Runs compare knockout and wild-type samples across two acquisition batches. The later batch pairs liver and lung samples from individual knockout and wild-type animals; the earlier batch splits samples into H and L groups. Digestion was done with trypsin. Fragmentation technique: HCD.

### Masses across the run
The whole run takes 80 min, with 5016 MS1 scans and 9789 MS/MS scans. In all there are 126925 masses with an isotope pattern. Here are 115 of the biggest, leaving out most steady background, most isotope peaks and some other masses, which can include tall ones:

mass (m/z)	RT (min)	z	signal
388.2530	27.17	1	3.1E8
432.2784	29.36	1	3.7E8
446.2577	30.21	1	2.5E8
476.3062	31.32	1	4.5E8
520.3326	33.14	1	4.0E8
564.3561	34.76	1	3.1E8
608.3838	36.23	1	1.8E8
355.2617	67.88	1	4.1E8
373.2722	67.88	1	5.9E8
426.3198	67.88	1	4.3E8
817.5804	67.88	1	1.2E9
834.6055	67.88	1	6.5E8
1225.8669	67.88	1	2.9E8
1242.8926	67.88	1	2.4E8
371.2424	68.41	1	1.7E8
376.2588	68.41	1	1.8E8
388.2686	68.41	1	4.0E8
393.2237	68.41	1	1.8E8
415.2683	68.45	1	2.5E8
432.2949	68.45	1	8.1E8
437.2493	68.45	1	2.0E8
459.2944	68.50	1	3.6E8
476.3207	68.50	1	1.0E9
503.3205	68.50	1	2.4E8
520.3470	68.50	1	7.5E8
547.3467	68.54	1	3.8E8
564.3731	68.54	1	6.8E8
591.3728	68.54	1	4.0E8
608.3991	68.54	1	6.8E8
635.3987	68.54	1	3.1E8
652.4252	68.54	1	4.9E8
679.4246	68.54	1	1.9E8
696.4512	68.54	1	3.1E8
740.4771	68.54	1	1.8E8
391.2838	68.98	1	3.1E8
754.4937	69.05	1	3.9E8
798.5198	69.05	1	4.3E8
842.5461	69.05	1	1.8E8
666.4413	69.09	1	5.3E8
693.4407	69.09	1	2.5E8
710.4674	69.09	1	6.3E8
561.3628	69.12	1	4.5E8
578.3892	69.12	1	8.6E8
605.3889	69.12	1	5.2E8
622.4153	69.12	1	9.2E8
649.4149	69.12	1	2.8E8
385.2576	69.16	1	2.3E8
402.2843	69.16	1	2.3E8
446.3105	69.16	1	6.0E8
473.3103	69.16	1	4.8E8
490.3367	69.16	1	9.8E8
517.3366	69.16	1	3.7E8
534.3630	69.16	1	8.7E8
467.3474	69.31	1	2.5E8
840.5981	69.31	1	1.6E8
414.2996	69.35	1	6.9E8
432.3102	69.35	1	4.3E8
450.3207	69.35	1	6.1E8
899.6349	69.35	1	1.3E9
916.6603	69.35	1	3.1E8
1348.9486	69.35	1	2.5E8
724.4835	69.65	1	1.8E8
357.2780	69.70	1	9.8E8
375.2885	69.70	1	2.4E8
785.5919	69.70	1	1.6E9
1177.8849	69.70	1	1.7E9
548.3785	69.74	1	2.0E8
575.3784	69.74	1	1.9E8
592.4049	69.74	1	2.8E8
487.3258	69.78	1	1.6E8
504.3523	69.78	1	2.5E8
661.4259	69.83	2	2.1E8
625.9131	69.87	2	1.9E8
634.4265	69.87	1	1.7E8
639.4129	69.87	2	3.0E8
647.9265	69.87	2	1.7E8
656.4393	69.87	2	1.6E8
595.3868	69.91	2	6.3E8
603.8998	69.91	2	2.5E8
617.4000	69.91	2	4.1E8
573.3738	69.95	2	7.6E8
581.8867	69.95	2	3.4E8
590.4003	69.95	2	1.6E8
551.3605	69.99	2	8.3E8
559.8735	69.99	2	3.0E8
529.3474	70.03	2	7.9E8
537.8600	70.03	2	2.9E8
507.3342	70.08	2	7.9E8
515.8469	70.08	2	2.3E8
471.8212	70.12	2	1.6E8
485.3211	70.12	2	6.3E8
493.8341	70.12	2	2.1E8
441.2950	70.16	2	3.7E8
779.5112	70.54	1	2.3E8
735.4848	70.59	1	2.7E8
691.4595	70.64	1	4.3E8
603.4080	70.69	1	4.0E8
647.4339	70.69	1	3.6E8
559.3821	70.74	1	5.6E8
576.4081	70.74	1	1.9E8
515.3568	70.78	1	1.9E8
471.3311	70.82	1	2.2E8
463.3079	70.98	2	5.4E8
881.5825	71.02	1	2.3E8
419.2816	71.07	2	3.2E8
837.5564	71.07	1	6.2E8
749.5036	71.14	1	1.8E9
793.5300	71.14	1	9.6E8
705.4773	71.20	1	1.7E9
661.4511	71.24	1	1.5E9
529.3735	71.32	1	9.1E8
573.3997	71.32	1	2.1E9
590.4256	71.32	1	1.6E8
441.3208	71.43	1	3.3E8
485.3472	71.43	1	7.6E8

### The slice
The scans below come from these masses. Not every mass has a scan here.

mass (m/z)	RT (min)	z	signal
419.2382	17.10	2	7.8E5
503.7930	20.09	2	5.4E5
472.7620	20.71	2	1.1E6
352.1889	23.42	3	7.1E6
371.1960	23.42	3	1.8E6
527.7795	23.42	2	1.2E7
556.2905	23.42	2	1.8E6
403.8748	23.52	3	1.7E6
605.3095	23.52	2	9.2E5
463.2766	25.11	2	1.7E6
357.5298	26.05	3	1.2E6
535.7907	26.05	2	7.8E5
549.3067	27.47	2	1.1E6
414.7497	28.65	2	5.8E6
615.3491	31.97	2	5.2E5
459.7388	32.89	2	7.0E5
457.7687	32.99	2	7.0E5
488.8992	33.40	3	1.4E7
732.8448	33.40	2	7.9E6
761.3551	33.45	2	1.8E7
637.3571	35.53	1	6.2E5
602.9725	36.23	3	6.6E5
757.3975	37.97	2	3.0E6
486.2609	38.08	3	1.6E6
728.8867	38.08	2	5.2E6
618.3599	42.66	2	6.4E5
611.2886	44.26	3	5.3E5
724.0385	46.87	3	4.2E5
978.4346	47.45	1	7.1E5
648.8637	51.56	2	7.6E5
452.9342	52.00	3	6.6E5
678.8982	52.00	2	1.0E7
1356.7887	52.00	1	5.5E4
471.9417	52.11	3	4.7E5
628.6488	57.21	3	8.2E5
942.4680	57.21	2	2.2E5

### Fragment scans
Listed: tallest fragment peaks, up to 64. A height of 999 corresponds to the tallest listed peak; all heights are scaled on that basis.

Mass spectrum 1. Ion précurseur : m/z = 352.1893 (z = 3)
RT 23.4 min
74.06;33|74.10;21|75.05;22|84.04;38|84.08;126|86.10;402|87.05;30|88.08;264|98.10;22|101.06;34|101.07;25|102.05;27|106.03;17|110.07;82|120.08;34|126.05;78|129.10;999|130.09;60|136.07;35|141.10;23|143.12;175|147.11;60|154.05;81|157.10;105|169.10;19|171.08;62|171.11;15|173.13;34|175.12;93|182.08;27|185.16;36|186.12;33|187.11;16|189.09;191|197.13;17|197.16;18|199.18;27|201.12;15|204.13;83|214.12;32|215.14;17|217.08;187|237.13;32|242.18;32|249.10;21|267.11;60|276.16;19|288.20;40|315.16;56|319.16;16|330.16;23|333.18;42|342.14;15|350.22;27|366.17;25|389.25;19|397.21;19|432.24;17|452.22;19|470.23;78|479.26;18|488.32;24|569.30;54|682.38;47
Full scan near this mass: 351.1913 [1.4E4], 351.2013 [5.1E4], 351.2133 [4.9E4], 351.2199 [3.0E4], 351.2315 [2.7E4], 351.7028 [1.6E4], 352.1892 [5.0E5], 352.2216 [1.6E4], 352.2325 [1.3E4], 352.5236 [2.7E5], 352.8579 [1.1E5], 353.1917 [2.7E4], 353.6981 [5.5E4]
Labelled peaks: 147.11 y1 +K | 74.06 y1^2 | 204.13 y2 +G | 333.18 y3 +E | 470.23 y4 +H | 569.30 y5 +V | 682.38 y6 +I | 157.10 b2 +GV | 130.09 y1-NH3 | 186.12 y2-H2O | 187.11 y2-NH3 | 315.16 y3-H2O | 452.22 y4-H2O | 397.21 y7-H2O^2 | 129.10 a2 | 189.09 internal SE-CO | 217.08 internal SE | 237.13 internal VH | 249.10 internal HE-H2O | 267.11 internal HE | 330.16 internal SEI | 350.22 internal IVH | 366.17 internal VHE | 479.26 internal EIVH | 84.04 imm(E-H2O) | 84.08 imm(K-NH3) | 86.10 imm(L/I) | 102.05 imm(E) | 110.07 imm(H)
Leading candidate: GVSEIVHEGK
Estimated probability: 0.99

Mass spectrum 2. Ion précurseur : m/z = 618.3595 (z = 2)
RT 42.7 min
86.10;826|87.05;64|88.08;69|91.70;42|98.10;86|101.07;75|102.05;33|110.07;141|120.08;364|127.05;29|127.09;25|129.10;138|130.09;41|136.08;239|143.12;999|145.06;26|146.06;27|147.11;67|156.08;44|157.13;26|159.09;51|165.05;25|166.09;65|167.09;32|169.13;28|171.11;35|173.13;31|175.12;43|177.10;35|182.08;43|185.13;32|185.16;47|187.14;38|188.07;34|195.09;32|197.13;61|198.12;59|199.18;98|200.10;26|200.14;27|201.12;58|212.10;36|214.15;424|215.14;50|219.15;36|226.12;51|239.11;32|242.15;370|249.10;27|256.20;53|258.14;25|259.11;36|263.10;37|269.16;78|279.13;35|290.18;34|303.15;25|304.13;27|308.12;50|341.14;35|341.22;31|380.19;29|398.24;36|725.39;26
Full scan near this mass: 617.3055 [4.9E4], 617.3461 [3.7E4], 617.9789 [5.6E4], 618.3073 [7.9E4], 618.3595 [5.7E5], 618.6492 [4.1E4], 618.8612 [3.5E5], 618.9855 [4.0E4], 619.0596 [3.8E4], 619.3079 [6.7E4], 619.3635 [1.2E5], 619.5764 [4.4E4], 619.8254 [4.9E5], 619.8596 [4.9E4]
Labelled peaks: none made
Leading candidate: unknown

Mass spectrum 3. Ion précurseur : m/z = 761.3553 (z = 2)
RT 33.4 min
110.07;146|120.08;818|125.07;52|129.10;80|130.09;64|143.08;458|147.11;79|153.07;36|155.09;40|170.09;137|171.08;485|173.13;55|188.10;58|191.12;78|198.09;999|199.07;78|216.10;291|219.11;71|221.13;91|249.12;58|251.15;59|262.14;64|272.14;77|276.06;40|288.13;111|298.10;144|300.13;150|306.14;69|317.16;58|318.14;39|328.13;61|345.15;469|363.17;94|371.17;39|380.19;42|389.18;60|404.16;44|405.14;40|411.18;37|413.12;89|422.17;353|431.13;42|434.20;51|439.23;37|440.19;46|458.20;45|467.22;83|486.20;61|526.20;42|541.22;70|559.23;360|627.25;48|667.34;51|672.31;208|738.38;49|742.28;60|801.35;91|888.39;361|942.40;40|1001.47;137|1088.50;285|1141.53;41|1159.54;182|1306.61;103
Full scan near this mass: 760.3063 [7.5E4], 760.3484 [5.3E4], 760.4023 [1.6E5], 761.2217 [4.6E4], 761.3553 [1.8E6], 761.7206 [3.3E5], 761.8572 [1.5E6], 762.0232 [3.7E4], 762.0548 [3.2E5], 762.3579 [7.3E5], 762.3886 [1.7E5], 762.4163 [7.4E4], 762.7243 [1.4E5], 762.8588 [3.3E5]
Labelled peaks: 147.11 y1 +K | 262.14 y2 +D | 422.17 y3 +C(+57.02) | 559.23 y4 +H | 672.31 y5 +L | 801.35 y6 +E | 888.39 y7 +S | 1001.47 y8 +L | 1088.50 y9 +S | 1159.54 y10 +A | 1306.61 y11 +F | 216.10 b2 +(+57.02)-GT | 363.17 b3 +F | 434.20 b4 +A | 129.10 y1-H2O | 130.09 y1-NH3 | 404.16 y3-H2O | 405.14 y3-NH3 | 541.22 y4-H2O | 1141.53 y10-H2O | 198.09 b2-H2O | 345.15 b3-H2O | 188.10 a2 | 191.12 internal FA-CO | 219.11 internal FA | 221.13 internal TF-CO | 249.12 internal TF | 251.15 internal LH | 276.06 internal C(+57.02)D | 288.13 internal FAS-H2O | 298.10 internal HC(+57.02) | 306.14 internal FAS | 380.19 internal ELH | 411.18 internal LHC(+57.02) | 413.12 internal HC(+57.02)D | 467.22 internal SELH | 526.20 internal LHC(+57.02)D | 110.07 imm(H) | 120.08 imm(F)
Leading candidate: (+57.02)-GTFASLSELHC(+57.02)DK
Estimated probability: 0.70
Competing matches: other 0.30

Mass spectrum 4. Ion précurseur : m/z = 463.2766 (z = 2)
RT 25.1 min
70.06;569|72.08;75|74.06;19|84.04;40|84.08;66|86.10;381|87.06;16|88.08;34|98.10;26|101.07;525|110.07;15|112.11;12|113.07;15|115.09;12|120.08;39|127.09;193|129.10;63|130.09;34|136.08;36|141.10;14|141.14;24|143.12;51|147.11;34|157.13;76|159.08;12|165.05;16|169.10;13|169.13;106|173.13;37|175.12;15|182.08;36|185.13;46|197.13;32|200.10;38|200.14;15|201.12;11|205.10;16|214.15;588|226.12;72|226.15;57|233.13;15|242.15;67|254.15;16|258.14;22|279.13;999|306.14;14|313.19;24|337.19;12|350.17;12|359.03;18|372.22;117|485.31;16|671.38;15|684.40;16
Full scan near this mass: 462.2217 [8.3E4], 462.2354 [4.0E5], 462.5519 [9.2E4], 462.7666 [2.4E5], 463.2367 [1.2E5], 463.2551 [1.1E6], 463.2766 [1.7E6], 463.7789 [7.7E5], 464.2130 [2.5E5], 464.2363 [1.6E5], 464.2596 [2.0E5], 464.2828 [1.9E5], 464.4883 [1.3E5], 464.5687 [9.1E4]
Labelled peaks: 147.11 y1 +K | 372.22 y3 +PQ | 485.31 y4 +I | 684.40 y6 +AQ | 242.15 b3 +AGL | 313.19 b4 +A | 129.10 y1-H2O | 130.09 y1-NH3 | 258.14 y2-NH3 | 101.07 a2 | 214.15 a3 | 157.13 internal LA-CO | 185.13 internal LA | 200.10 internal AQ | 226.12 internal PQ | 70.06 imm(P) | 84.04 imm(Q-NH3) | 84.08 imm(K-NH3) | 86.10 imm(L/I)
Leading candidate: AGLAQIPQK
Estimated probability: 0.55
Competing matches: other 0.45

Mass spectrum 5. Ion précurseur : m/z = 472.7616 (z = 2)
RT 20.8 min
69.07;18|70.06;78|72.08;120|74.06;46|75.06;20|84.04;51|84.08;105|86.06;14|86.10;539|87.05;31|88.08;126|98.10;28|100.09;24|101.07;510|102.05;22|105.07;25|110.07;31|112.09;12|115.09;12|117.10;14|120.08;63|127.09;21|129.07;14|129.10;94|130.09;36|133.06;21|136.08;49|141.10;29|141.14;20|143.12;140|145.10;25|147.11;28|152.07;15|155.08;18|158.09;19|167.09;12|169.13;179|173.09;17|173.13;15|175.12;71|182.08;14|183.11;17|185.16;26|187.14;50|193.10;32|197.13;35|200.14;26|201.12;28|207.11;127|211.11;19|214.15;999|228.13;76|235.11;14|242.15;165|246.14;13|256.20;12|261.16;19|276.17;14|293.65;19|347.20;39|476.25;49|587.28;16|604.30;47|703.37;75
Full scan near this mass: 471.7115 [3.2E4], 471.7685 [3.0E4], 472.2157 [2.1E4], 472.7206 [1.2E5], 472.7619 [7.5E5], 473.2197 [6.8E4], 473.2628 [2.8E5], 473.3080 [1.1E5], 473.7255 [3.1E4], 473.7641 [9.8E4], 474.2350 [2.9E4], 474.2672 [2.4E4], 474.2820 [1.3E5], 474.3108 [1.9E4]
Labelled peaks: 175.12 y1 +R | 276.17 y2 +T | 347.20 y3 +A | 476.25 y4 +E | 604.30 y5 +Q | 703.37 y6 +V | 129.07 b1 +(+57.02)-A | 242.15 b2 +I | 158.09 y1-NH3 | 587.28 y5-NH3 | 293.65 y5-H2O^2 | 101.07 a1 | 214.15 a2 | 145.10 internal AT-CO | 155.08 internal AT-H2O | 173.09 internal AT | 200.14 internal VQ-CO | 228.13 internal VQ | 72.08 imm(V) | 74.06 imm(T) | 84.04 imm(E-H2O) | 86.10 imm(L/I) | 102.05 imm(E) | 112.09 imm(R-NH3)
Leading candidate: (+57.02)-AIVQEATR
Estimated probability: 0.75
Competing matches: other 0.25

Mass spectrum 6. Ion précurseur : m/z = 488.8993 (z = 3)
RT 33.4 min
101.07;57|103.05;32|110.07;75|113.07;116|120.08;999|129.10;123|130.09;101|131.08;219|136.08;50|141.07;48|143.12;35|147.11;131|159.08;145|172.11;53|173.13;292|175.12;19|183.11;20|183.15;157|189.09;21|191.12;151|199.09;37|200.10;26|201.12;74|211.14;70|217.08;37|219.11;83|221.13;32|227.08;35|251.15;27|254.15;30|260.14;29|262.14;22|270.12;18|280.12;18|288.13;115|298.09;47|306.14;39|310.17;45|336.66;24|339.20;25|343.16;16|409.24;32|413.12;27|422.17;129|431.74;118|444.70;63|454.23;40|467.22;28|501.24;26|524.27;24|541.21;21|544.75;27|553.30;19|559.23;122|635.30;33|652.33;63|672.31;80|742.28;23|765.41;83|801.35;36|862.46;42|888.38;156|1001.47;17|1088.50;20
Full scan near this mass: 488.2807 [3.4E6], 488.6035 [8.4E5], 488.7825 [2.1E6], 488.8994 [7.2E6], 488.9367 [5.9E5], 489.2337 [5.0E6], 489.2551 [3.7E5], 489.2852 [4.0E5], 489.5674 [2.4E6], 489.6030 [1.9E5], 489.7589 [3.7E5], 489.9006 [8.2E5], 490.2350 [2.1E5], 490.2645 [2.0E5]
Labelled peaks: 147.11 y1 +K | 262.14 y2 +D | 422.17 y3 +C(+57.02) | 559.23 y4 +H | 280.12 y4^2 | 672.31 y5 +L | 336.66 y5^2 | 801.35 y6 +E | 888.38 y7 +S | 444.70 y7^2 | 1001.47 y8 +L | 501.24 y8^2 | 1088.50 y9 +S | 544.75 y9^2 | 159.08 b2 +GT | 306.14 b3 +F | 129.10 y1-H2O | 130.09 y1-NH3 | 541.21 y4-H2O | 141.07 b2-H2O | 288.13 b3-H2O | 131.08 a2 | 173.13 internal SL-CO | 183.11 internal SL-H2O | 189.09 internal SE-CO | 191.12 internal FA-CO | 201.12 internal SL | 217.08 internal SE | 219.11 internal FA | 251.15 internal LH | 298.09 internal HC(+57.02) | 413.12 internal HC(+57.02)D | 467.22 internal SELH | 110.07 imm(H) | 120.08 imm(F)
Leading candidate: GTFASLSELHC(+57.02)DK
Estimated probability: 0.99

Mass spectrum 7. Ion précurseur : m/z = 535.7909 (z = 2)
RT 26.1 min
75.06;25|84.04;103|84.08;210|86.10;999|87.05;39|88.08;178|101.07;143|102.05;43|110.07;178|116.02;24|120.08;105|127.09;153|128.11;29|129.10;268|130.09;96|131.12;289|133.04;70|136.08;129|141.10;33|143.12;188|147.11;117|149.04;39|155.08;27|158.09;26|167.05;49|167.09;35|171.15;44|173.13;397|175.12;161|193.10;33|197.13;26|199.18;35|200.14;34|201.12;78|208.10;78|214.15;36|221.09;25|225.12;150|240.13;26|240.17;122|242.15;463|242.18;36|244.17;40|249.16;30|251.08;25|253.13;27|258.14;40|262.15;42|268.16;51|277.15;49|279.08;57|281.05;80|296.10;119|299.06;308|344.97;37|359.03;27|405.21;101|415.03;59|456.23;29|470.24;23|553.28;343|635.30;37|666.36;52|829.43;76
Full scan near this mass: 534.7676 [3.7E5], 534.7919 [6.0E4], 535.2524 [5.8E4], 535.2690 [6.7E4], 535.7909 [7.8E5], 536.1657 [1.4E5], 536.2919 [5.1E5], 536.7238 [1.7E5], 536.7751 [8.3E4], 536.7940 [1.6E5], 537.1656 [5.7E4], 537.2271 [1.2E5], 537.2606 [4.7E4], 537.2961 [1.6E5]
Labelled peaks: 175.12 y1 +R | 456.23 y4 +GSH | 553.28 y5 +P | 277.15 y5^2 | 666.36 y6 +L | 829.43 y7 +Y | 242.15 b2 +LQ | 405.21 b3 +Y | 158.09 y1-NH3 | 470.24 y8-H2O^2 | 225.12 b2-NH3 | 214.15 a2 | 127.09 internal PG-CO | 155.08 internal PG | 268.16 internal LPG | 84.04 imm(Q-NH3) | 86.10 imm(L/I) | 101.07 imm(Q) | 110.07 imm(H) | 136.08 imm(Y)
Leading candidate: LQYLPGSHR
Estimated probability: 0.98

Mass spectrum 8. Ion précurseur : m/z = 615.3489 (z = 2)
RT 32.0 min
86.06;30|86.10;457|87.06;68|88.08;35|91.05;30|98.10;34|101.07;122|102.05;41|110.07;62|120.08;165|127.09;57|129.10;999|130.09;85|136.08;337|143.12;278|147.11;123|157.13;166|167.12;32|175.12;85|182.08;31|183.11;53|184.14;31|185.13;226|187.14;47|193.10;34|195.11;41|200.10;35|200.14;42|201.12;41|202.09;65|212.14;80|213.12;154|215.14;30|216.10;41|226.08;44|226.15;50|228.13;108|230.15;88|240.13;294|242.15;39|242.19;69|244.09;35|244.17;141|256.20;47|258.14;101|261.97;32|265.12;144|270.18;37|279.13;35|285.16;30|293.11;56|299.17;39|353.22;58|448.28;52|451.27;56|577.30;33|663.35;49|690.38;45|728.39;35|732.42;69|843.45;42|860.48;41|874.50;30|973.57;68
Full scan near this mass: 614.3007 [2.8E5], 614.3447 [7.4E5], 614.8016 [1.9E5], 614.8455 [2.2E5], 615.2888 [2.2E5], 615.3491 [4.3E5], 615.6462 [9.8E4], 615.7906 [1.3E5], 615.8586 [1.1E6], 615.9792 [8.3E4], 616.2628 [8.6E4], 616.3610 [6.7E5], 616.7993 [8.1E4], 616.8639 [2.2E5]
Labelled peaks: 147.11 y1 +K | 577.30 y5 | 690.38 y6 +L | 874.50 y8 +AI | 228.13 b3 +AGV | 129.10 y1-H2O | 130.09 y1-NH3 | 101.07 a2 | 200.14 a3 | 86.10 imm(L/I) | 87.06 imm(N)
Leading candidate: AGVQAILNTTNK
Estimated probability: 0.60
Competing matches: other 0.40

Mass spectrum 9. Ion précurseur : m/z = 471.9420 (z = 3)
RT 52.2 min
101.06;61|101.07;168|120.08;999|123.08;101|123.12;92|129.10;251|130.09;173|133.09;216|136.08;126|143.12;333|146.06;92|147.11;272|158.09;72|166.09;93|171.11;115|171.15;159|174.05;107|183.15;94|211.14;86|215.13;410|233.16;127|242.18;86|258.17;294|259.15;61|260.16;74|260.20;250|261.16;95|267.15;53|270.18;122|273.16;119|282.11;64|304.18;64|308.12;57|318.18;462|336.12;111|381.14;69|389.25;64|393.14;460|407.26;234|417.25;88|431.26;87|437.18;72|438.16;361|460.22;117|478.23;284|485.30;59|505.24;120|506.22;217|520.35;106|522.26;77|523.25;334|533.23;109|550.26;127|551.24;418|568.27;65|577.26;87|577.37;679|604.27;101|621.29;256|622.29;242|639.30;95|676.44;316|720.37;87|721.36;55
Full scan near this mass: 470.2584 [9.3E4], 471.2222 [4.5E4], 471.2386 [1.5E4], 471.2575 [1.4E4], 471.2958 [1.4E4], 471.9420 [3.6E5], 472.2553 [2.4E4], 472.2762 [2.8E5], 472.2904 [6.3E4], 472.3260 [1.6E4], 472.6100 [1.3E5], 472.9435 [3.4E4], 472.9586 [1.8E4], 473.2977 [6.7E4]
Labelled peaks: 147.11 y1 +K | 260.20 y2 +L | 407.26 y3 +F | 520.35 y4 +I | 577.37 y5 +G | 676.44 y6 +V | 568.27 b5 | 639.30 b6 +A | 129.10 y1-H2O | 130.09 y1-NH3 | 242.18 y2-H2O | 389.25 y3-H2O | 381.14 b3-NH3 | 437.18 b4-H2O | 438.16 b4-NH3 | 550.26 b5-H2O | 551.24 b5-NH3 | 621.29 b6-H2O | 720.37 b7-H2O | 101.07 a1 | 143.12 internal GI-CO | 171.11 internal GI | 233.16 internal IF-CO | 261.16 internal IF | 270.18 internal AVV | 318.18 internal GIF | 417.25 internal VGIF | 431.26 internal GIFL | 120.08 imm(F)
Leading candidate: QPD(+57.02)GIAVVGIFLK
Estimated probability: 0.50
Competing matches: (+57.02)-QPDGIAVVGIFLK 0.20; other 0.30
These differ only in where the modification sits.

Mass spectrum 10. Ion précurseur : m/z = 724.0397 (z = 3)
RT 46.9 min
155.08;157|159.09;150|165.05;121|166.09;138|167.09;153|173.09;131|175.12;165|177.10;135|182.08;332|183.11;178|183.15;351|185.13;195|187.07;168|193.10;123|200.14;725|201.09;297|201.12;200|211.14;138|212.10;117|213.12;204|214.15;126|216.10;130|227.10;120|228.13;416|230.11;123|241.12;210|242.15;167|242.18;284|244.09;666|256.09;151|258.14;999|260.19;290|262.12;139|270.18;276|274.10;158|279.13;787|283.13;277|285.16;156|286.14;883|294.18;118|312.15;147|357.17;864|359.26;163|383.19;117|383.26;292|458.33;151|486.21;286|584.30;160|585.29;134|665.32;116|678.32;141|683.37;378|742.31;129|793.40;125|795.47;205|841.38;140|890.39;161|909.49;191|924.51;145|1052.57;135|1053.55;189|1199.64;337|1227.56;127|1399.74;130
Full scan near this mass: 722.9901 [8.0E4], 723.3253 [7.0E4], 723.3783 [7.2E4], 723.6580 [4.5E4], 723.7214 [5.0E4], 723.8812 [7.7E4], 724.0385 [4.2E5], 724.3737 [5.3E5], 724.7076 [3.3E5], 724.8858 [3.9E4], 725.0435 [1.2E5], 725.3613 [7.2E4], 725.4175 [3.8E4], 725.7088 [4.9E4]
Labelled peaks: 260.19 y2 +LK | 359.26 y3 +V | 458.33 y4 +V | 795.47 y7 +AHE | 924.51 y8 +E | 1052.57 y9 +Q | 1199.64 y10 +F | 1399.74 y12 +SL | 793.40 y14^2 +GE | 286.14 b2 +(+57.02)-VE | 357.17 b3 +A | 486.21 b4 +E | 585.29 b5 +V | 242.18 y2-H2O | 258.14 a2 | 256.09 internal GES-H2O | 274.10 internal GES
Leading candidate: (+57.02)-VEAEVGESLFQEAHEVVLK
Estimated probability: 0.70
Competing matches: other 0.30

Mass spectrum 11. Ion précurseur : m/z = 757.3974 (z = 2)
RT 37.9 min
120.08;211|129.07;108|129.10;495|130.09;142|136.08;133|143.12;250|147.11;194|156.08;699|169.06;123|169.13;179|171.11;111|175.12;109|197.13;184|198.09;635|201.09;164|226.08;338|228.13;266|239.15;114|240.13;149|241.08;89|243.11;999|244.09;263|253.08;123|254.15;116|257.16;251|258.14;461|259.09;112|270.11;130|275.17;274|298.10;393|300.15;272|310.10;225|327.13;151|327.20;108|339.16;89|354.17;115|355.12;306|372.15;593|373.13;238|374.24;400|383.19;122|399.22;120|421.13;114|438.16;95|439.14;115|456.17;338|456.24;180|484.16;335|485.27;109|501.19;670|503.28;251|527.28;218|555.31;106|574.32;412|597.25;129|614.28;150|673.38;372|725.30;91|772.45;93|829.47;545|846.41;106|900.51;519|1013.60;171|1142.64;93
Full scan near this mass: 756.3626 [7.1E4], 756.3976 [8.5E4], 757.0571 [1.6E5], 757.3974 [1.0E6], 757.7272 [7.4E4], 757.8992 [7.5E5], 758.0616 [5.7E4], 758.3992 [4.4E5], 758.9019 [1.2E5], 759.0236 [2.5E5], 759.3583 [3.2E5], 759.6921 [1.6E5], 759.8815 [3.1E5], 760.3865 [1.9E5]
Labelled peaks: 147.11 y1 +K | 275.17 y2 +Q | 374.24 y3 +V | 503.28 y4 +E | 574.32 y5 +A | 673.38 y6 +V | 772.45 y7 +V | 829.47 y8 +G | 900.51 y9 +A | 1013.60 y10 +L | 1142.64 y11 +E | 129.07 b1 +(+57.02)-A | 243.11 b2 +N | 372.15 b3 +E | 501.19 b4 +E | 614.28 b5 +L | 129.10 y1-H2O | 130.09 y1-NH3 | 257.16 y2-H2O | 258.14 y2-NH3 | 485.27 y4-H2O | 226.08 b2-NH3 | 355.12 b3-NH3 | 484.16 b4-NH3 | 597.25 b5-NH3 | 725.30 b7-NH3 | 143.12 internal VA-CO | 171.11 internal VA | 201.09 internal AE | 228.13 internal VQ | 241.08 internal EE-H2O | 244.09 internal NE | 259.09 internal EE | 300.15 internal VAE | 327.20 internal AGVV | 373.13 internal NEE | 399.22 internal VVAE
Leading candidate: (+57.02)-ANEELAGVVAEVQK
Estimated probability: 0.75
Competing matches: other 0.25

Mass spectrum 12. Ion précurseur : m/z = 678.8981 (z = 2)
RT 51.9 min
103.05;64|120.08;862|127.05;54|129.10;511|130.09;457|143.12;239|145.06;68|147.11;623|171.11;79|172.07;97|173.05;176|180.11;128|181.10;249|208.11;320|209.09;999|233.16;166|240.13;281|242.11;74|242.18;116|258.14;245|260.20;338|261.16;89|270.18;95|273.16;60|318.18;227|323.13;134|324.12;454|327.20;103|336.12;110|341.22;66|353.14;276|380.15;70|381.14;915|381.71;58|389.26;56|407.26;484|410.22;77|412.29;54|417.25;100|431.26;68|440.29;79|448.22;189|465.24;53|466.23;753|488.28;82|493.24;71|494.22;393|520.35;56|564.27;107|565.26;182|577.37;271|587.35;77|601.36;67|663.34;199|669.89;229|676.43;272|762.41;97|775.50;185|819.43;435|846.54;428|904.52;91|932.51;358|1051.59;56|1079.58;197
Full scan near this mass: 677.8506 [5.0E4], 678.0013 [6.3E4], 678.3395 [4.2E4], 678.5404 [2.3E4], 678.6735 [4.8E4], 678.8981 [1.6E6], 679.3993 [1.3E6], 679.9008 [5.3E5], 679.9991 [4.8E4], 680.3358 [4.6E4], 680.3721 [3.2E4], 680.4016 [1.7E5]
Labelled peaks: 147.11 y1 +K | 260.20 y2 +L | 407.26 y3 +F | 520.35 y4 +I | 577.37 y5 +G | 676.43 y6 +V | 775.50 y7 +V | 846.54 y8 +A | 129.10 y1-H2O | 130.09 y1-NH3 | 242.18 y2-H2O | 389.26 y3-H2O | 208.11 b2-H2O | 209.09 b2-NH3 | 323.13 b3-H2O | 324.12 b3-NH3 | 380.15 b4-H2O | 381.14 b4-NH3 | 493.24 b5-H2O | 494.22 b5-NH3 | 564.27 b6-H2O | 565.26 b6-NH3 | 663.34 b7-H2O | 762.41 b8-H2O | 819.43 b9-H2O | 932.51 b10-H2O | 1079.58 b11-H2O | 669.89 precursor-H2O^2 | 143.12 internal GI-CO | 145.06 internal DG-CO | 171.11 internal GI | 173.05 internal DG | 233.16 internal IF-CO | 261.16 internal IF | 270.18 internal AVV | 318.18 internal GIF | 327.20 internal AVVG | 341.22 internal GIAV | 417.25 internal VGIF | 431.26 internal GIFL | 120.08 imm(F)
Leading candidate: QPDGIAVVGIFLK
Estimated probability: 0.99

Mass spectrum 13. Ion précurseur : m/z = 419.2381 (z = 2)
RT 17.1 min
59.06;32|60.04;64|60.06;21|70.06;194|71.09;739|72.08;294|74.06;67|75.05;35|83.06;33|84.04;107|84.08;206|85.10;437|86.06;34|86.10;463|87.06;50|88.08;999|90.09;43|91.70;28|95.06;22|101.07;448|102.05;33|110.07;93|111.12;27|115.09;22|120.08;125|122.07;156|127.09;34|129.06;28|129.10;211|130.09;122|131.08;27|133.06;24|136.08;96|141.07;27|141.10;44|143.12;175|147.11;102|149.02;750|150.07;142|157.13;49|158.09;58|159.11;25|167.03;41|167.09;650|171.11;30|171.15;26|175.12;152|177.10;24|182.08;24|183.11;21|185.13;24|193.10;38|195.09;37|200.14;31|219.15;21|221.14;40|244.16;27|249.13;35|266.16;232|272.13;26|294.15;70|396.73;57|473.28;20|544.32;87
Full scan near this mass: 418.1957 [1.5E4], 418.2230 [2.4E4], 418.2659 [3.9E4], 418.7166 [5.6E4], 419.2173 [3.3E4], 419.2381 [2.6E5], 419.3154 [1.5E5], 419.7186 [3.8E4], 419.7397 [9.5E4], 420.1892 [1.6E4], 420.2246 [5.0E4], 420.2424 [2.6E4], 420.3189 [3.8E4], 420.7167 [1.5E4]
Labelled peaks: none made
Leading candidate: unassigned

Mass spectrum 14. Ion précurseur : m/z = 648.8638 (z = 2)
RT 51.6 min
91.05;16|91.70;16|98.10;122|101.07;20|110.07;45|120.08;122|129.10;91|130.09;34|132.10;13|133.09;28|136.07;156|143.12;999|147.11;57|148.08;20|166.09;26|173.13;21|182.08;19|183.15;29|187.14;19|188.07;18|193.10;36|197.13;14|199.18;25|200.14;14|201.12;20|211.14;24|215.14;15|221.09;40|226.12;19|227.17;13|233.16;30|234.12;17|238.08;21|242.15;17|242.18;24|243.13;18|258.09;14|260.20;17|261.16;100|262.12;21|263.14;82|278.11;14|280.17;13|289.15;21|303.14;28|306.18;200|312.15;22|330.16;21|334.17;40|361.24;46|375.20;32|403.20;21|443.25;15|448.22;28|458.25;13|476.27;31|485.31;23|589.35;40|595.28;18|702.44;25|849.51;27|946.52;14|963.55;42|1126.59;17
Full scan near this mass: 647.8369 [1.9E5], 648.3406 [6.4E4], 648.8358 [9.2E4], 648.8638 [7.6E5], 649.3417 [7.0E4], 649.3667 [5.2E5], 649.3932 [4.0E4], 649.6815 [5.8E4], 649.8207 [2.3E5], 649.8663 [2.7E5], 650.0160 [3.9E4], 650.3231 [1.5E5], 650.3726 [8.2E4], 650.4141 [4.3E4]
Labelled peaks: 147.11 y1 +K | 260.20 y2 +L | 361.24 y3 +T | 476.27 y4 +D | 589.35 y5 +L | 702.44 y6 +L | 849.51 y7 +F | 963.55 y8 +N | 334.17 b2 +(+57.02)-IY | 448.22 b3 +N | 595.28 b4 +F | 129.10 y1-H2O | 130.09 y1-NH3 | 242.18 y2-H2O | 458.25 y4-H2O | 946.52 y8-NH3 | 143.12 a1 | 306.18 a2 | 187.14 internal TL-CO | 197.13 internal TL-H2O | 199.18 internal LL-CO | 215.14 internal TL | 227.17 internal LL | 233.16 internal FL-CO | 234.12 internal NF-CO | 261.16 internal FL | 262.12 internal NF | 278.11 internal YN | 312.15 internal LDT-H2O | 330.16 internal LDT | 375.20 internal NFL | 120.08 imm(F) | 136.07 imm(Y)
Leading candidate: (+57.02)-IYNFLLDTLK
Estimated probability: 0.75
Competing matches: other 0.25

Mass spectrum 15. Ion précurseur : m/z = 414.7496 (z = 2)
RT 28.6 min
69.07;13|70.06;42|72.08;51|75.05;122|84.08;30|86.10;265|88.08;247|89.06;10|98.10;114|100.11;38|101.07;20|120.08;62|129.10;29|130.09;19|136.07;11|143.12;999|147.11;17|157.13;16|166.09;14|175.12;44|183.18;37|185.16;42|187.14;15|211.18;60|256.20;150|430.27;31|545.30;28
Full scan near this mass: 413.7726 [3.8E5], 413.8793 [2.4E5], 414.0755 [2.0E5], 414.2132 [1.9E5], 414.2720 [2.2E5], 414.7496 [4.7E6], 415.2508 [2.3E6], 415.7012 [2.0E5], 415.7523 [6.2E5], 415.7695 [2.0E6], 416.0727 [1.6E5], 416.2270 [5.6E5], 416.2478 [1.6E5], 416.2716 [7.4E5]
Labelled peaks: 175.12 y1 +R | 430.27 y4 +AAL | 545.30 y5 +D | 143.12 a1 | 256.20 a2 | 86.10 imm(L/I)
Leading candidate: (+57.02)-IIDAALR
Estimated probability: 0.40
Competing matches: other 0.60

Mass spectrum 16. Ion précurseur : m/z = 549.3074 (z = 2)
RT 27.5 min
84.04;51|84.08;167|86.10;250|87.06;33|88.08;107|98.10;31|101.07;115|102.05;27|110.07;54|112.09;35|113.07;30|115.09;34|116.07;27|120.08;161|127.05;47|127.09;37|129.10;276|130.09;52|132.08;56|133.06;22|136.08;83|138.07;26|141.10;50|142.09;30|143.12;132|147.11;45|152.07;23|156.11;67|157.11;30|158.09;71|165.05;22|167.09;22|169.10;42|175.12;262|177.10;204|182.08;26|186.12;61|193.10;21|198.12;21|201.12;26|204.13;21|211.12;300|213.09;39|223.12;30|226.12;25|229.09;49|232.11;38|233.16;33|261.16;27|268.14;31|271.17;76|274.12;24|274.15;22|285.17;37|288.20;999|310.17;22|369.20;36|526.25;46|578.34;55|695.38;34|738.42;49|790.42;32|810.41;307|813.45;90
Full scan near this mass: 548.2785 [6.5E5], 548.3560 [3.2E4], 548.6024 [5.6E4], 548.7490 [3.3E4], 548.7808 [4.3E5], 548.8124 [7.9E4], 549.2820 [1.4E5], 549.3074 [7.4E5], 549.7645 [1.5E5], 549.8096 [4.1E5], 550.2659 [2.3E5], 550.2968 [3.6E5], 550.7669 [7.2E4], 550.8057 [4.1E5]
Labelled peaks: 175.12 y1 +R | 288.20 y2 +L | 813.45 y7 | 285.17 b2 +(+57.02)-AR | 695.38 b6 | 810.41 b7 +D | 157.11 y1-H2O | 158.09 y1-NH3 | 271.17 y2-NH3 | 268.14 b2-NH3 | 101.07 a1 | 141.10 internal PA-CO | 169.10 internal PA | 526.25 internal PALED | 84.04 imm(E-H2O) | 86.10 imm(L/I) | 102.05 imm(E) | 112.09 imm(R-NH3)
Leading candidate: (+57.02)-ARPALEDLR
Estimated probability: 0.45
Competing matches: other 0.55

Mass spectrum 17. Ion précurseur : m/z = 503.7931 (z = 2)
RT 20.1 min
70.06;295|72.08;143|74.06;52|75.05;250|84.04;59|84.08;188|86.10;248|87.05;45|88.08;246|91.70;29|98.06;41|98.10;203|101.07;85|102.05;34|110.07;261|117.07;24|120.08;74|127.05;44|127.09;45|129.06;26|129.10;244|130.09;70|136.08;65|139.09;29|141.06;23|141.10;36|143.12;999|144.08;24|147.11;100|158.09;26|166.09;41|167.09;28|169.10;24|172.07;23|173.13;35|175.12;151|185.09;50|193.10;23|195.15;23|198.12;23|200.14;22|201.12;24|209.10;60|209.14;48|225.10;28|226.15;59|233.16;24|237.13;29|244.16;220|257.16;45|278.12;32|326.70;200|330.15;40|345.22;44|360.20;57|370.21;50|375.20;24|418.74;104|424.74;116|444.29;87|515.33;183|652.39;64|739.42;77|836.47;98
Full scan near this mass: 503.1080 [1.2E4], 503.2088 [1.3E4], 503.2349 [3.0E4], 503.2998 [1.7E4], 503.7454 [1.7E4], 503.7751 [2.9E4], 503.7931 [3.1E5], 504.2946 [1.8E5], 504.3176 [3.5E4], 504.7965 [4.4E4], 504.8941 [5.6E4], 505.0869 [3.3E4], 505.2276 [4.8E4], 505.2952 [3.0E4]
Labelled peaks: 175.12 y1 +R | 345.22 y3 +VA | 444.29 y4 +V | 515.33 y5 +A | 652.39 y6 +H | 326.70 y6^2 | 739.42 y7 +S | 370.21 y7^2 | 836.47 y8 +P | 418.74 y8^2 | 158.09 y1-NH3 | 143.12 a1 | 185.09 internal PS | 209.10 internal HA | 225.10 internal SH | 70.06 imm(P) | 72.08 imm(V) | 86.10 imm(L/I) | 110.07 imm(H)
Leading candidate: (+57.02)-IPSHAVVAR
Estimated probability: 0.90

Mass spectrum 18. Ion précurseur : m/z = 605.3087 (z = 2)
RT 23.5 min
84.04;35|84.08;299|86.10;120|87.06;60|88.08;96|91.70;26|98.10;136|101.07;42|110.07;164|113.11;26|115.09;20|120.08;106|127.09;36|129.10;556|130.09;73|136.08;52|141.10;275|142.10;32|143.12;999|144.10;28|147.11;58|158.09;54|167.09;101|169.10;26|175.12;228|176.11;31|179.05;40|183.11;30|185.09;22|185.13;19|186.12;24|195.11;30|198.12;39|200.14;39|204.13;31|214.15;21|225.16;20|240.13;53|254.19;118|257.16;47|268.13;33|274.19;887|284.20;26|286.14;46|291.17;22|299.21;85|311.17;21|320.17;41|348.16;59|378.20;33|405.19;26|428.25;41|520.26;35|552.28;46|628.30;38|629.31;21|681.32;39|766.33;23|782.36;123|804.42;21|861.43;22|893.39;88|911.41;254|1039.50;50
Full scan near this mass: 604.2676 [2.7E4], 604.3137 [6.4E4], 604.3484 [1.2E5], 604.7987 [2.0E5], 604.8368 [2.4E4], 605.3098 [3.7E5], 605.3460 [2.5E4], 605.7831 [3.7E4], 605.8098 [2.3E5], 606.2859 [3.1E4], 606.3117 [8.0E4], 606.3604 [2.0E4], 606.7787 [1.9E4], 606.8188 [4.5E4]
Labelled peaks: 175.12 y1 +R | 274.19 y2 +V | 552.28 y4 +YD | 681.32 y5 +E | 782.36 y6 +T | 911.41 y7 +E | 1039.50 y8 +K | 520.26 y8^2 | 299.21 b2 +(+57.02)-LK | 428.25 b3 +E | 158.09 y1-NH3 | 257.16 y2-NH3 | 268.13 y4-NH3^2 | 893.39 y7-H2O | 143.12 a1 | 84.04 imm(E-H2O) | 84.08 imm(K-NH3) | 86.10 imm(L/I) | 136.08 imm(Y)
Leading candidate: (+57.02)-LKETEYDVR
Estimated probability: 0.90

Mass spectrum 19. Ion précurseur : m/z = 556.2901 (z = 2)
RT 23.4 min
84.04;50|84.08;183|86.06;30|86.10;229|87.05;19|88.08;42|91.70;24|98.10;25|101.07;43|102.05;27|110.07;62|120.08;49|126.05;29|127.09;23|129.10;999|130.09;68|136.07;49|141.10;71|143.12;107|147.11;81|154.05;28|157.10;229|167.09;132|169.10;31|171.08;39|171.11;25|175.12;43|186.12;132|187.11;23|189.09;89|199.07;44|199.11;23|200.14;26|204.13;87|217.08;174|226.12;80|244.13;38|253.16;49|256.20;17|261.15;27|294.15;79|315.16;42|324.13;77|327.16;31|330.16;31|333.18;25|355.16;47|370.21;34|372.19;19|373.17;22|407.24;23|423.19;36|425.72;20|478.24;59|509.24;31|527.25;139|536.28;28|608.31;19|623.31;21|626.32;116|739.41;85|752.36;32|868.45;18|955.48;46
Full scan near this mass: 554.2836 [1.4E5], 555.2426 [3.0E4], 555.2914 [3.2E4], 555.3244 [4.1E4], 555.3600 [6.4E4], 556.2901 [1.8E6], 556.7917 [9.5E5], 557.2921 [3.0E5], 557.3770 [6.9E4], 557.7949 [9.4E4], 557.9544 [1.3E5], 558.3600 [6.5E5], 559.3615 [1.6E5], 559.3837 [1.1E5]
Compared with scan 1, this peptide measures about 57.02 Da heavier. Recurring here: that scan's b2, y1, y2 and y3. Moved by the same mass: that scan's y4 to 527.25, y5 to 626.32, y6 to 739.41.
Labelled peaks: 147.11 y1 +K | 204.13 y2 +G | 333.18 y3 +E | 527.25 y4 +H(+57.02) | 626.32 y5 +V | 739.41 y6 +I | 370.21 y6^2 | 868.45 y7 +E | 955.48 y8 +S | 478.24 y8^2 | 157.10 b2 +GV | 244.13 b3 +S | 373.17 b4 +E | 130.09 y1-NH3 | 186.12 y2-H2O | 187.11 y2-NH3 | 315.16 y3-H2O | 509.24 y4-H2O | 608.31 y5-H2O | 425.72 y7-H2O^2 | 226.12 b3-H2O | 355.16 b4-H2O | 129.10 a2 | 189.09 internal SE-CO | 199.07 internal SE-H2O | 217.08 internal SE | 294.15 internal VH(+57.02) | 324.13 internal H(+57.02)E | 330.16 internal SEI | 407.24 internal IVH(+57.02) | 536.28 internal EIVH(+57.02) | 84.04 imm(E-H2O) | 84.08 imm(K-NH3) | 86.10 imm(L/I) | 102.05 imm(E) | 110.07 imm(H)
Leading candidate: GVSEIVH(+57.02)EGK
Estimated probability: 0.75
Competing matches: other 0.25

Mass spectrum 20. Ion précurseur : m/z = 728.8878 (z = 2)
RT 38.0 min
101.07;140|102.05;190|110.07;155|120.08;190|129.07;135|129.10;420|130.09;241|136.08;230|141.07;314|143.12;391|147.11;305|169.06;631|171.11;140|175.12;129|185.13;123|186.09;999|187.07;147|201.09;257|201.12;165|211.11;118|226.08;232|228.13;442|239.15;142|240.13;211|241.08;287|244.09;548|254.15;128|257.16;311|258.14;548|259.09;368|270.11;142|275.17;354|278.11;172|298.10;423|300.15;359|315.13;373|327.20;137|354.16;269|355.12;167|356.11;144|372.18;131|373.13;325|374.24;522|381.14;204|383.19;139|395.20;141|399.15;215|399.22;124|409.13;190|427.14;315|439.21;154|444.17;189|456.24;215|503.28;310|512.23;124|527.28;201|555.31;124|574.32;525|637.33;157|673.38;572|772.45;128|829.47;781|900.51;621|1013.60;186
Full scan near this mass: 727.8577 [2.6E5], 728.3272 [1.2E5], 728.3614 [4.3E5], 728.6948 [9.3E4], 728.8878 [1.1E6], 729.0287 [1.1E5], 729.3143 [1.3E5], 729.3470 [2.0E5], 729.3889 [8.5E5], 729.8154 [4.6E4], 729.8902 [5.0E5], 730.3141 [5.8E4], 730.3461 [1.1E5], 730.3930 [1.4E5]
Labelled peaks: 147.11 y1 +K | 275.17 y2 +Q | 374.24 y3 +V | 503.28 y4 +E | 574.32 y5 +A | 673.38 y6 +V | 772.45 y7 +V | 829.47 y8 +G | 900.51 y9 +A | 1013.60 y10 +L | 186.09 b2 +AN | 315.13 b3 +E | 444.17 b4 +E | 129.10 y1-H2O | 130.09 y1-NH3 | 257.16 y2-H2O | 258.14 y2-NH3 | 169.06 b2-NH3 | 298.10 b3-NH3 | 427.14 b4-NH3 | 129.07 internal AG | 143.12 internal VA-CO | 171.11 internal VA | 185.13 internal LA | 201.09 internal AE | 226.08 internal NE-H2O | 228.13 internal VQ | 241.08 internal EE-H2O | 244.09 internal NE | 259.09 internal EE | 300.15 internal VAE | 327.20 internal AGVV | 355.12 internal NEE-H2O | 373.13 internal NEE | 399.22 internal VVAE | 101.07 imm(Q) | 102.05 imm(E)
Leading candidate: ANEELAGVVAEVQK
Estimated probability: 0.99

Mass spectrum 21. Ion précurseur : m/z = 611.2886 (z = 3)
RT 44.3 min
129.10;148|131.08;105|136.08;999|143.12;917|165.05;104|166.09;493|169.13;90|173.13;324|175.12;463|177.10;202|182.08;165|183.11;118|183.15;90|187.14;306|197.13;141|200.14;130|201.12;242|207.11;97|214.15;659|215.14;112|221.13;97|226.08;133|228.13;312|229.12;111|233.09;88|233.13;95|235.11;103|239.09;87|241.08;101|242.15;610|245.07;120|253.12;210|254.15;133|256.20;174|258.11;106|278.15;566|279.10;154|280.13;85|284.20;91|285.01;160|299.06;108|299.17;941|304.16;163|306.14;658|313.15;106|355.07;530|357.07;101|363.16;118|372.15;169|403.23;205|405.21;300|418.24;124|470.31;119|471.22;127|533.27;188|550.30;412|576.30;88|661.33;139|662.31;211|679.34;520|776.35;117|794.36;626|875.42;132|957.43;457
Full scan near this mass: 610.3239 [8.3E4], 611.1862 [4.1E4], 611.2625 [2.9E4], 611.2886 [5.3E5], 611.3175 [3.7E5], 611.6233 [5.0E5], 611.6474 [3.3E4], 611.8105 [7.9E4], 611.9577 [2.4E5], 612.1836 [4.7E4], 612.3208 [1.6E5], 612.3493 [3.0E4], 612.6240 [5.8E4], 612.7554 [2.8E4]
Labelled peaks: 175.12 y1 +R | 304.16 y2 +E | 403.23 y3 +V | 550.30 y4 +F | 679.34 y5 +E | 794.36 y6 +D | 957.43 y7 +Y | 306.14 b2 +(+57.02)-TF | 405.21 b3 +V | 533.27 b4 +Q | 662.31 b5 +E | 776.35 b6 +N | 875.42 b7 +V | 661.33 y5-H2O | 131.08 a1 | 278.15 a2 | 372.15 internal QEN | 471.22 internal VQEN | 136.08 imm(Y)
Leading candidate: (+57.02)-TFVQENVYDEFVER
Estimated probability: 0.65
Competing matches: other 0.35

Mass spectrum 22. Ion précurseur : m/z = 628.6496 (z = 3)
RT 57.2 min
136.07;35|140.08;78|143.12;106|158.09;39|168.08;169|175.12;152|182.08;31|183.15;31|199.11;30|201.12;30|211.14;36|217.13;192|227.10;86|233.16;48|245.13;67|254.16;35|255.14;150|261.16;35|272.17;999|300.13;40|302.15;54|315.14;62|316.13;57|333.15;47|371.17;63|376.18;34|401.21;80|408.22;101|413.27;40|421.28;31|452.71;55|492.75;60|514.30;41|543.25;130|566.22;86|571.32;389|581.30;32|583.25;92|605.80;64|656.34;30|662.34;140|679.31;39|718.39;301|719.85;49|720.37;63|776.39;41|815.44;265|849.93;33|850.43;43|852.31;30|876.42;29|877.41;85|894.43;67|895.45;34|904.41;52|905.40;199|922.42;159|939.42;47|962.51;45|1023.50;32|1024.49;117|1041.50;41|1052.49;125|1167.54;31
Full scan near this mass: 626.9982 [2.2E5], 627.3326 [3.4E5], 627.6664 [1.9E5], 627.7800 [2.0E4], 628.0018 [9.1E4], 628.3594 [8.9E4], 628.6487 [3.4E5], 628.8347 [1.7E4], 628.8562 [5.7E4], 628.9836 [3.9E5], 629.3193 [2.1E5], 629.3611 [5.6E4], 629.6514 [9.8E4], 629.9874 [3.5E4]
Labelled peaks: 175.12 y1 +R | 272.17 y2 +P | 401.21 y3 +E | 514.30 y4 +L | 571.32 y5 +G | 718.39 y6 +F | 815.44 y7 +P | 408.22 y7^2 | 962.51 y8 +F | 605.80 y10^2 +PE(+21.98) | 662.34 y11^2 +L | 719.85 y12^2 +D | 776.39 y13^2 +I | 849.93 y14^2 +F | 333.15 b3 +QGF | 922.42 b8 | 254.16 y2-H2O | 255.14 y2-NH3 | 168.08 b2-H2O | 315.14 b3-H2O | 316.13 b3-NH3 | 543.25 b5-H2O | 656.34 b6-H2O | 904.41 b8-H2O | 905.40 b8-NH3 | 158.09 a2 | 894.43 a8 | 183.15 internal LP-CO | 199.11 internal EP-CO | 211.14 internal LP | 217.13 internal FP-CO | 227.10 internal EP | 245.13 internal FP | 302.15 internal PFG | 376.18 internal FID | 850.43 y14^2 iso1
Leading candidate: QGFIDLPEFPFGLEPR, carrying a sodium ion in place of a proton (+21.982 Da) at an undetermined site
Estimated probability: 0.90

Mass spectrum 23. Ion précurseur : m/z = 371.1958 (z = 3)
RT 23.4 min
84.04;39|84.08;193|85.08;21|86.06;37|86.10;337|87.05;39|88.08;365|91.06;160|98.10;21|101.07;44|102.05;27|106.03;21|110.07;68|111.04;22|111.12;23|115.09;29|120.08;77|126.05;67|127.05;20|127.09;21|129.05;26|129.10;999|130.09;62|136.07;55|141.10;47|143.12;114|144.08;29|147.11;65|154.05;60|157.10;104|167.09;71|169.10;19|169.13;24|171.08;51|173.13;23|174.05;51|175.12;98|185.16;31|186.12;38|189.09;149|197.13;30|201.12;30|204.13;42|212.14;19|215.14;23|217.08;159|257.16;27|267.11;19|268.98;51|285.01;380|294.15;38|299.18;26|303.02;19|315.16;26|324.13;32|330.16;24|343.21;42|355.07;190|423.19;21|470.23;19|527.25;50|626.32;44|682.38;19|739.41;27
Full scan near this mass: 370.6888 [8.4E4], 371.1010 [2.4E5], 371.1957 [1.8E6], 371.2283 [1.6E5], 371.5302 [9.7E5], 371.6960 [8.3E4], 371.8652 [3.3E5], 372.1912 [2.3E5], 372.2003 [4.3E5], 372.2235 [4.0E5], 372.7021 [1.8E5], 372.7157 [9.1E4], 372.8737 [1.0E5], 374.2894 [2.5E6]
Compared with scan 1, the neutral mass is about 57.02 Da heavier. The peaks in common include scan 1's b2, y1 and y2. Shifted by that mass: that scan's y4 to 527.25, y5 to 626.32, y6 to 739.41.
Labelled peaks: 147.11 y1 +K | 204.13 y2 +G | 167.09 y3^2 +E | 527.25 y4 +H(+57.02) | 626.32 y5 +V | 739.41 y6 +I | 157.10 b2 +GV | 130.09 y1-NH3 | 186.12 y2-H2O | 315.16 y3-H2O | 129.10 a2 | 330.16 internal SEI | 423.19 internal VH(+57.02)E | 84.04 imm(E-H2O) | 84.08 imm(K-NH3) | 86.10 imm(L/I) | 102.05 imm(E) | 110.07 imm(H)
Leading candidate: GVSEIVH(+57.02)EGK
Estimated probability: 0.75
Competing matches: other 0.25

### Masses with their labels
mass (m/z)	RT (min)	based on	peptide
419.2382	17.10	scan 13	no label
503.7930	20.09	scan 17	(+57.02)-IPSHAVVAR
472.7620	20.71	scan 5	(+57.02)-AIVQEATR (uncertain)
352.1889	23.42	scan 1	GVSEIVHEGK
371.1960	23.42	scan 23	GVSEIVH(+57.02)EGK (uncertain)
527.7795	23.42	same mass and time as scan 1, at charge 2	GVSEIVHEGK
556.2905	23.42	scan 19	GVSEIVH(+57.02)EGK (uncertain)
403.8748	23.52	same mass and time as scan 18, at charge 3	(+57.02)-LKETEYDVR
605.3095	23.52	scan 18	(+57.02)-LKETEYDVR
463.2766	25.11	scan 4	AGLAQIPQK (uncertain)
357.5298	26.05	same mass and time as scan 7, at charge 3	LQYLPGSHR
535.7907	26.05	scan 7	LQYLPGSHR
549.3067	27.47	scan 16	(+57.02)-ARPALEDLR (only a guess)
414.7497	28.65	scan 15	(+57.02)-IIDAALR (only a guess)
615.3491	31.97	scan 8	AGVQAILNTTNK (uncertain)
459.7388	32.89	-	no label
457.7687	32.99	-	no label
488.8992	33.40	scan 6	GTFASLSELHC(+57.02)DK
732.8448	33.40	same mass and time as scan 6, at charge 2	GTFASLSELHC(+57.02)DK
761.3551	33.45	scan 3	(+57.02)-GTFASLSELHC(+57.02)DK (uncertain)
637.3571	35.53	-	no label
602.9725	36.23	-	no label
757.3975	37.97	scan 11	(+57.02)-ANEELAGVVAEVQK (uncertain)
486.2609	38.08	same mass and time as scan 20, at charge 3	ANEELAGVVAEVQK
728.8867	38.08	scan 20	ANEELAGVVAEVQK
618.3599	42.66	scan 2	no label
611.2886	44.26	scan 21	(+57.02)-TFVQENVYDEFVER (uncertain)
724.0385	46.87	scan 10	(+57.02)-VEAEVGESLFQEAHEVVLK (uncertain)
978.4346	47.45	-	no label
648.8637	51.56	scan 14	(+57.02)-IYNFLLDTLK (uncertain)
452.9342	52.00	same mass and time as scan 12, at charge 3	QPDGIAVVGIFLK
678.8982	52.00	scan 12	QPDGIAVVGIFLK
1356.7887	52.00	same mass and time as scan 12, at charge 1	QPDGIAVVGIFLK
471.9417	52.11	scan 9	QPD(+57.02)GIAVVGIFLK (uncertain)
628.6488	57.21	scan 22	QGFIDLPEFPFGLEPR + a sodium ion in place of a proton (+21.982 Da) (site open)
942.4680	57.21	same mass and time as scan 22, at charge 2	QGFIDLPEFPFGLEPR + a sodium ion in place of a proton (+21.982 Da) (site open)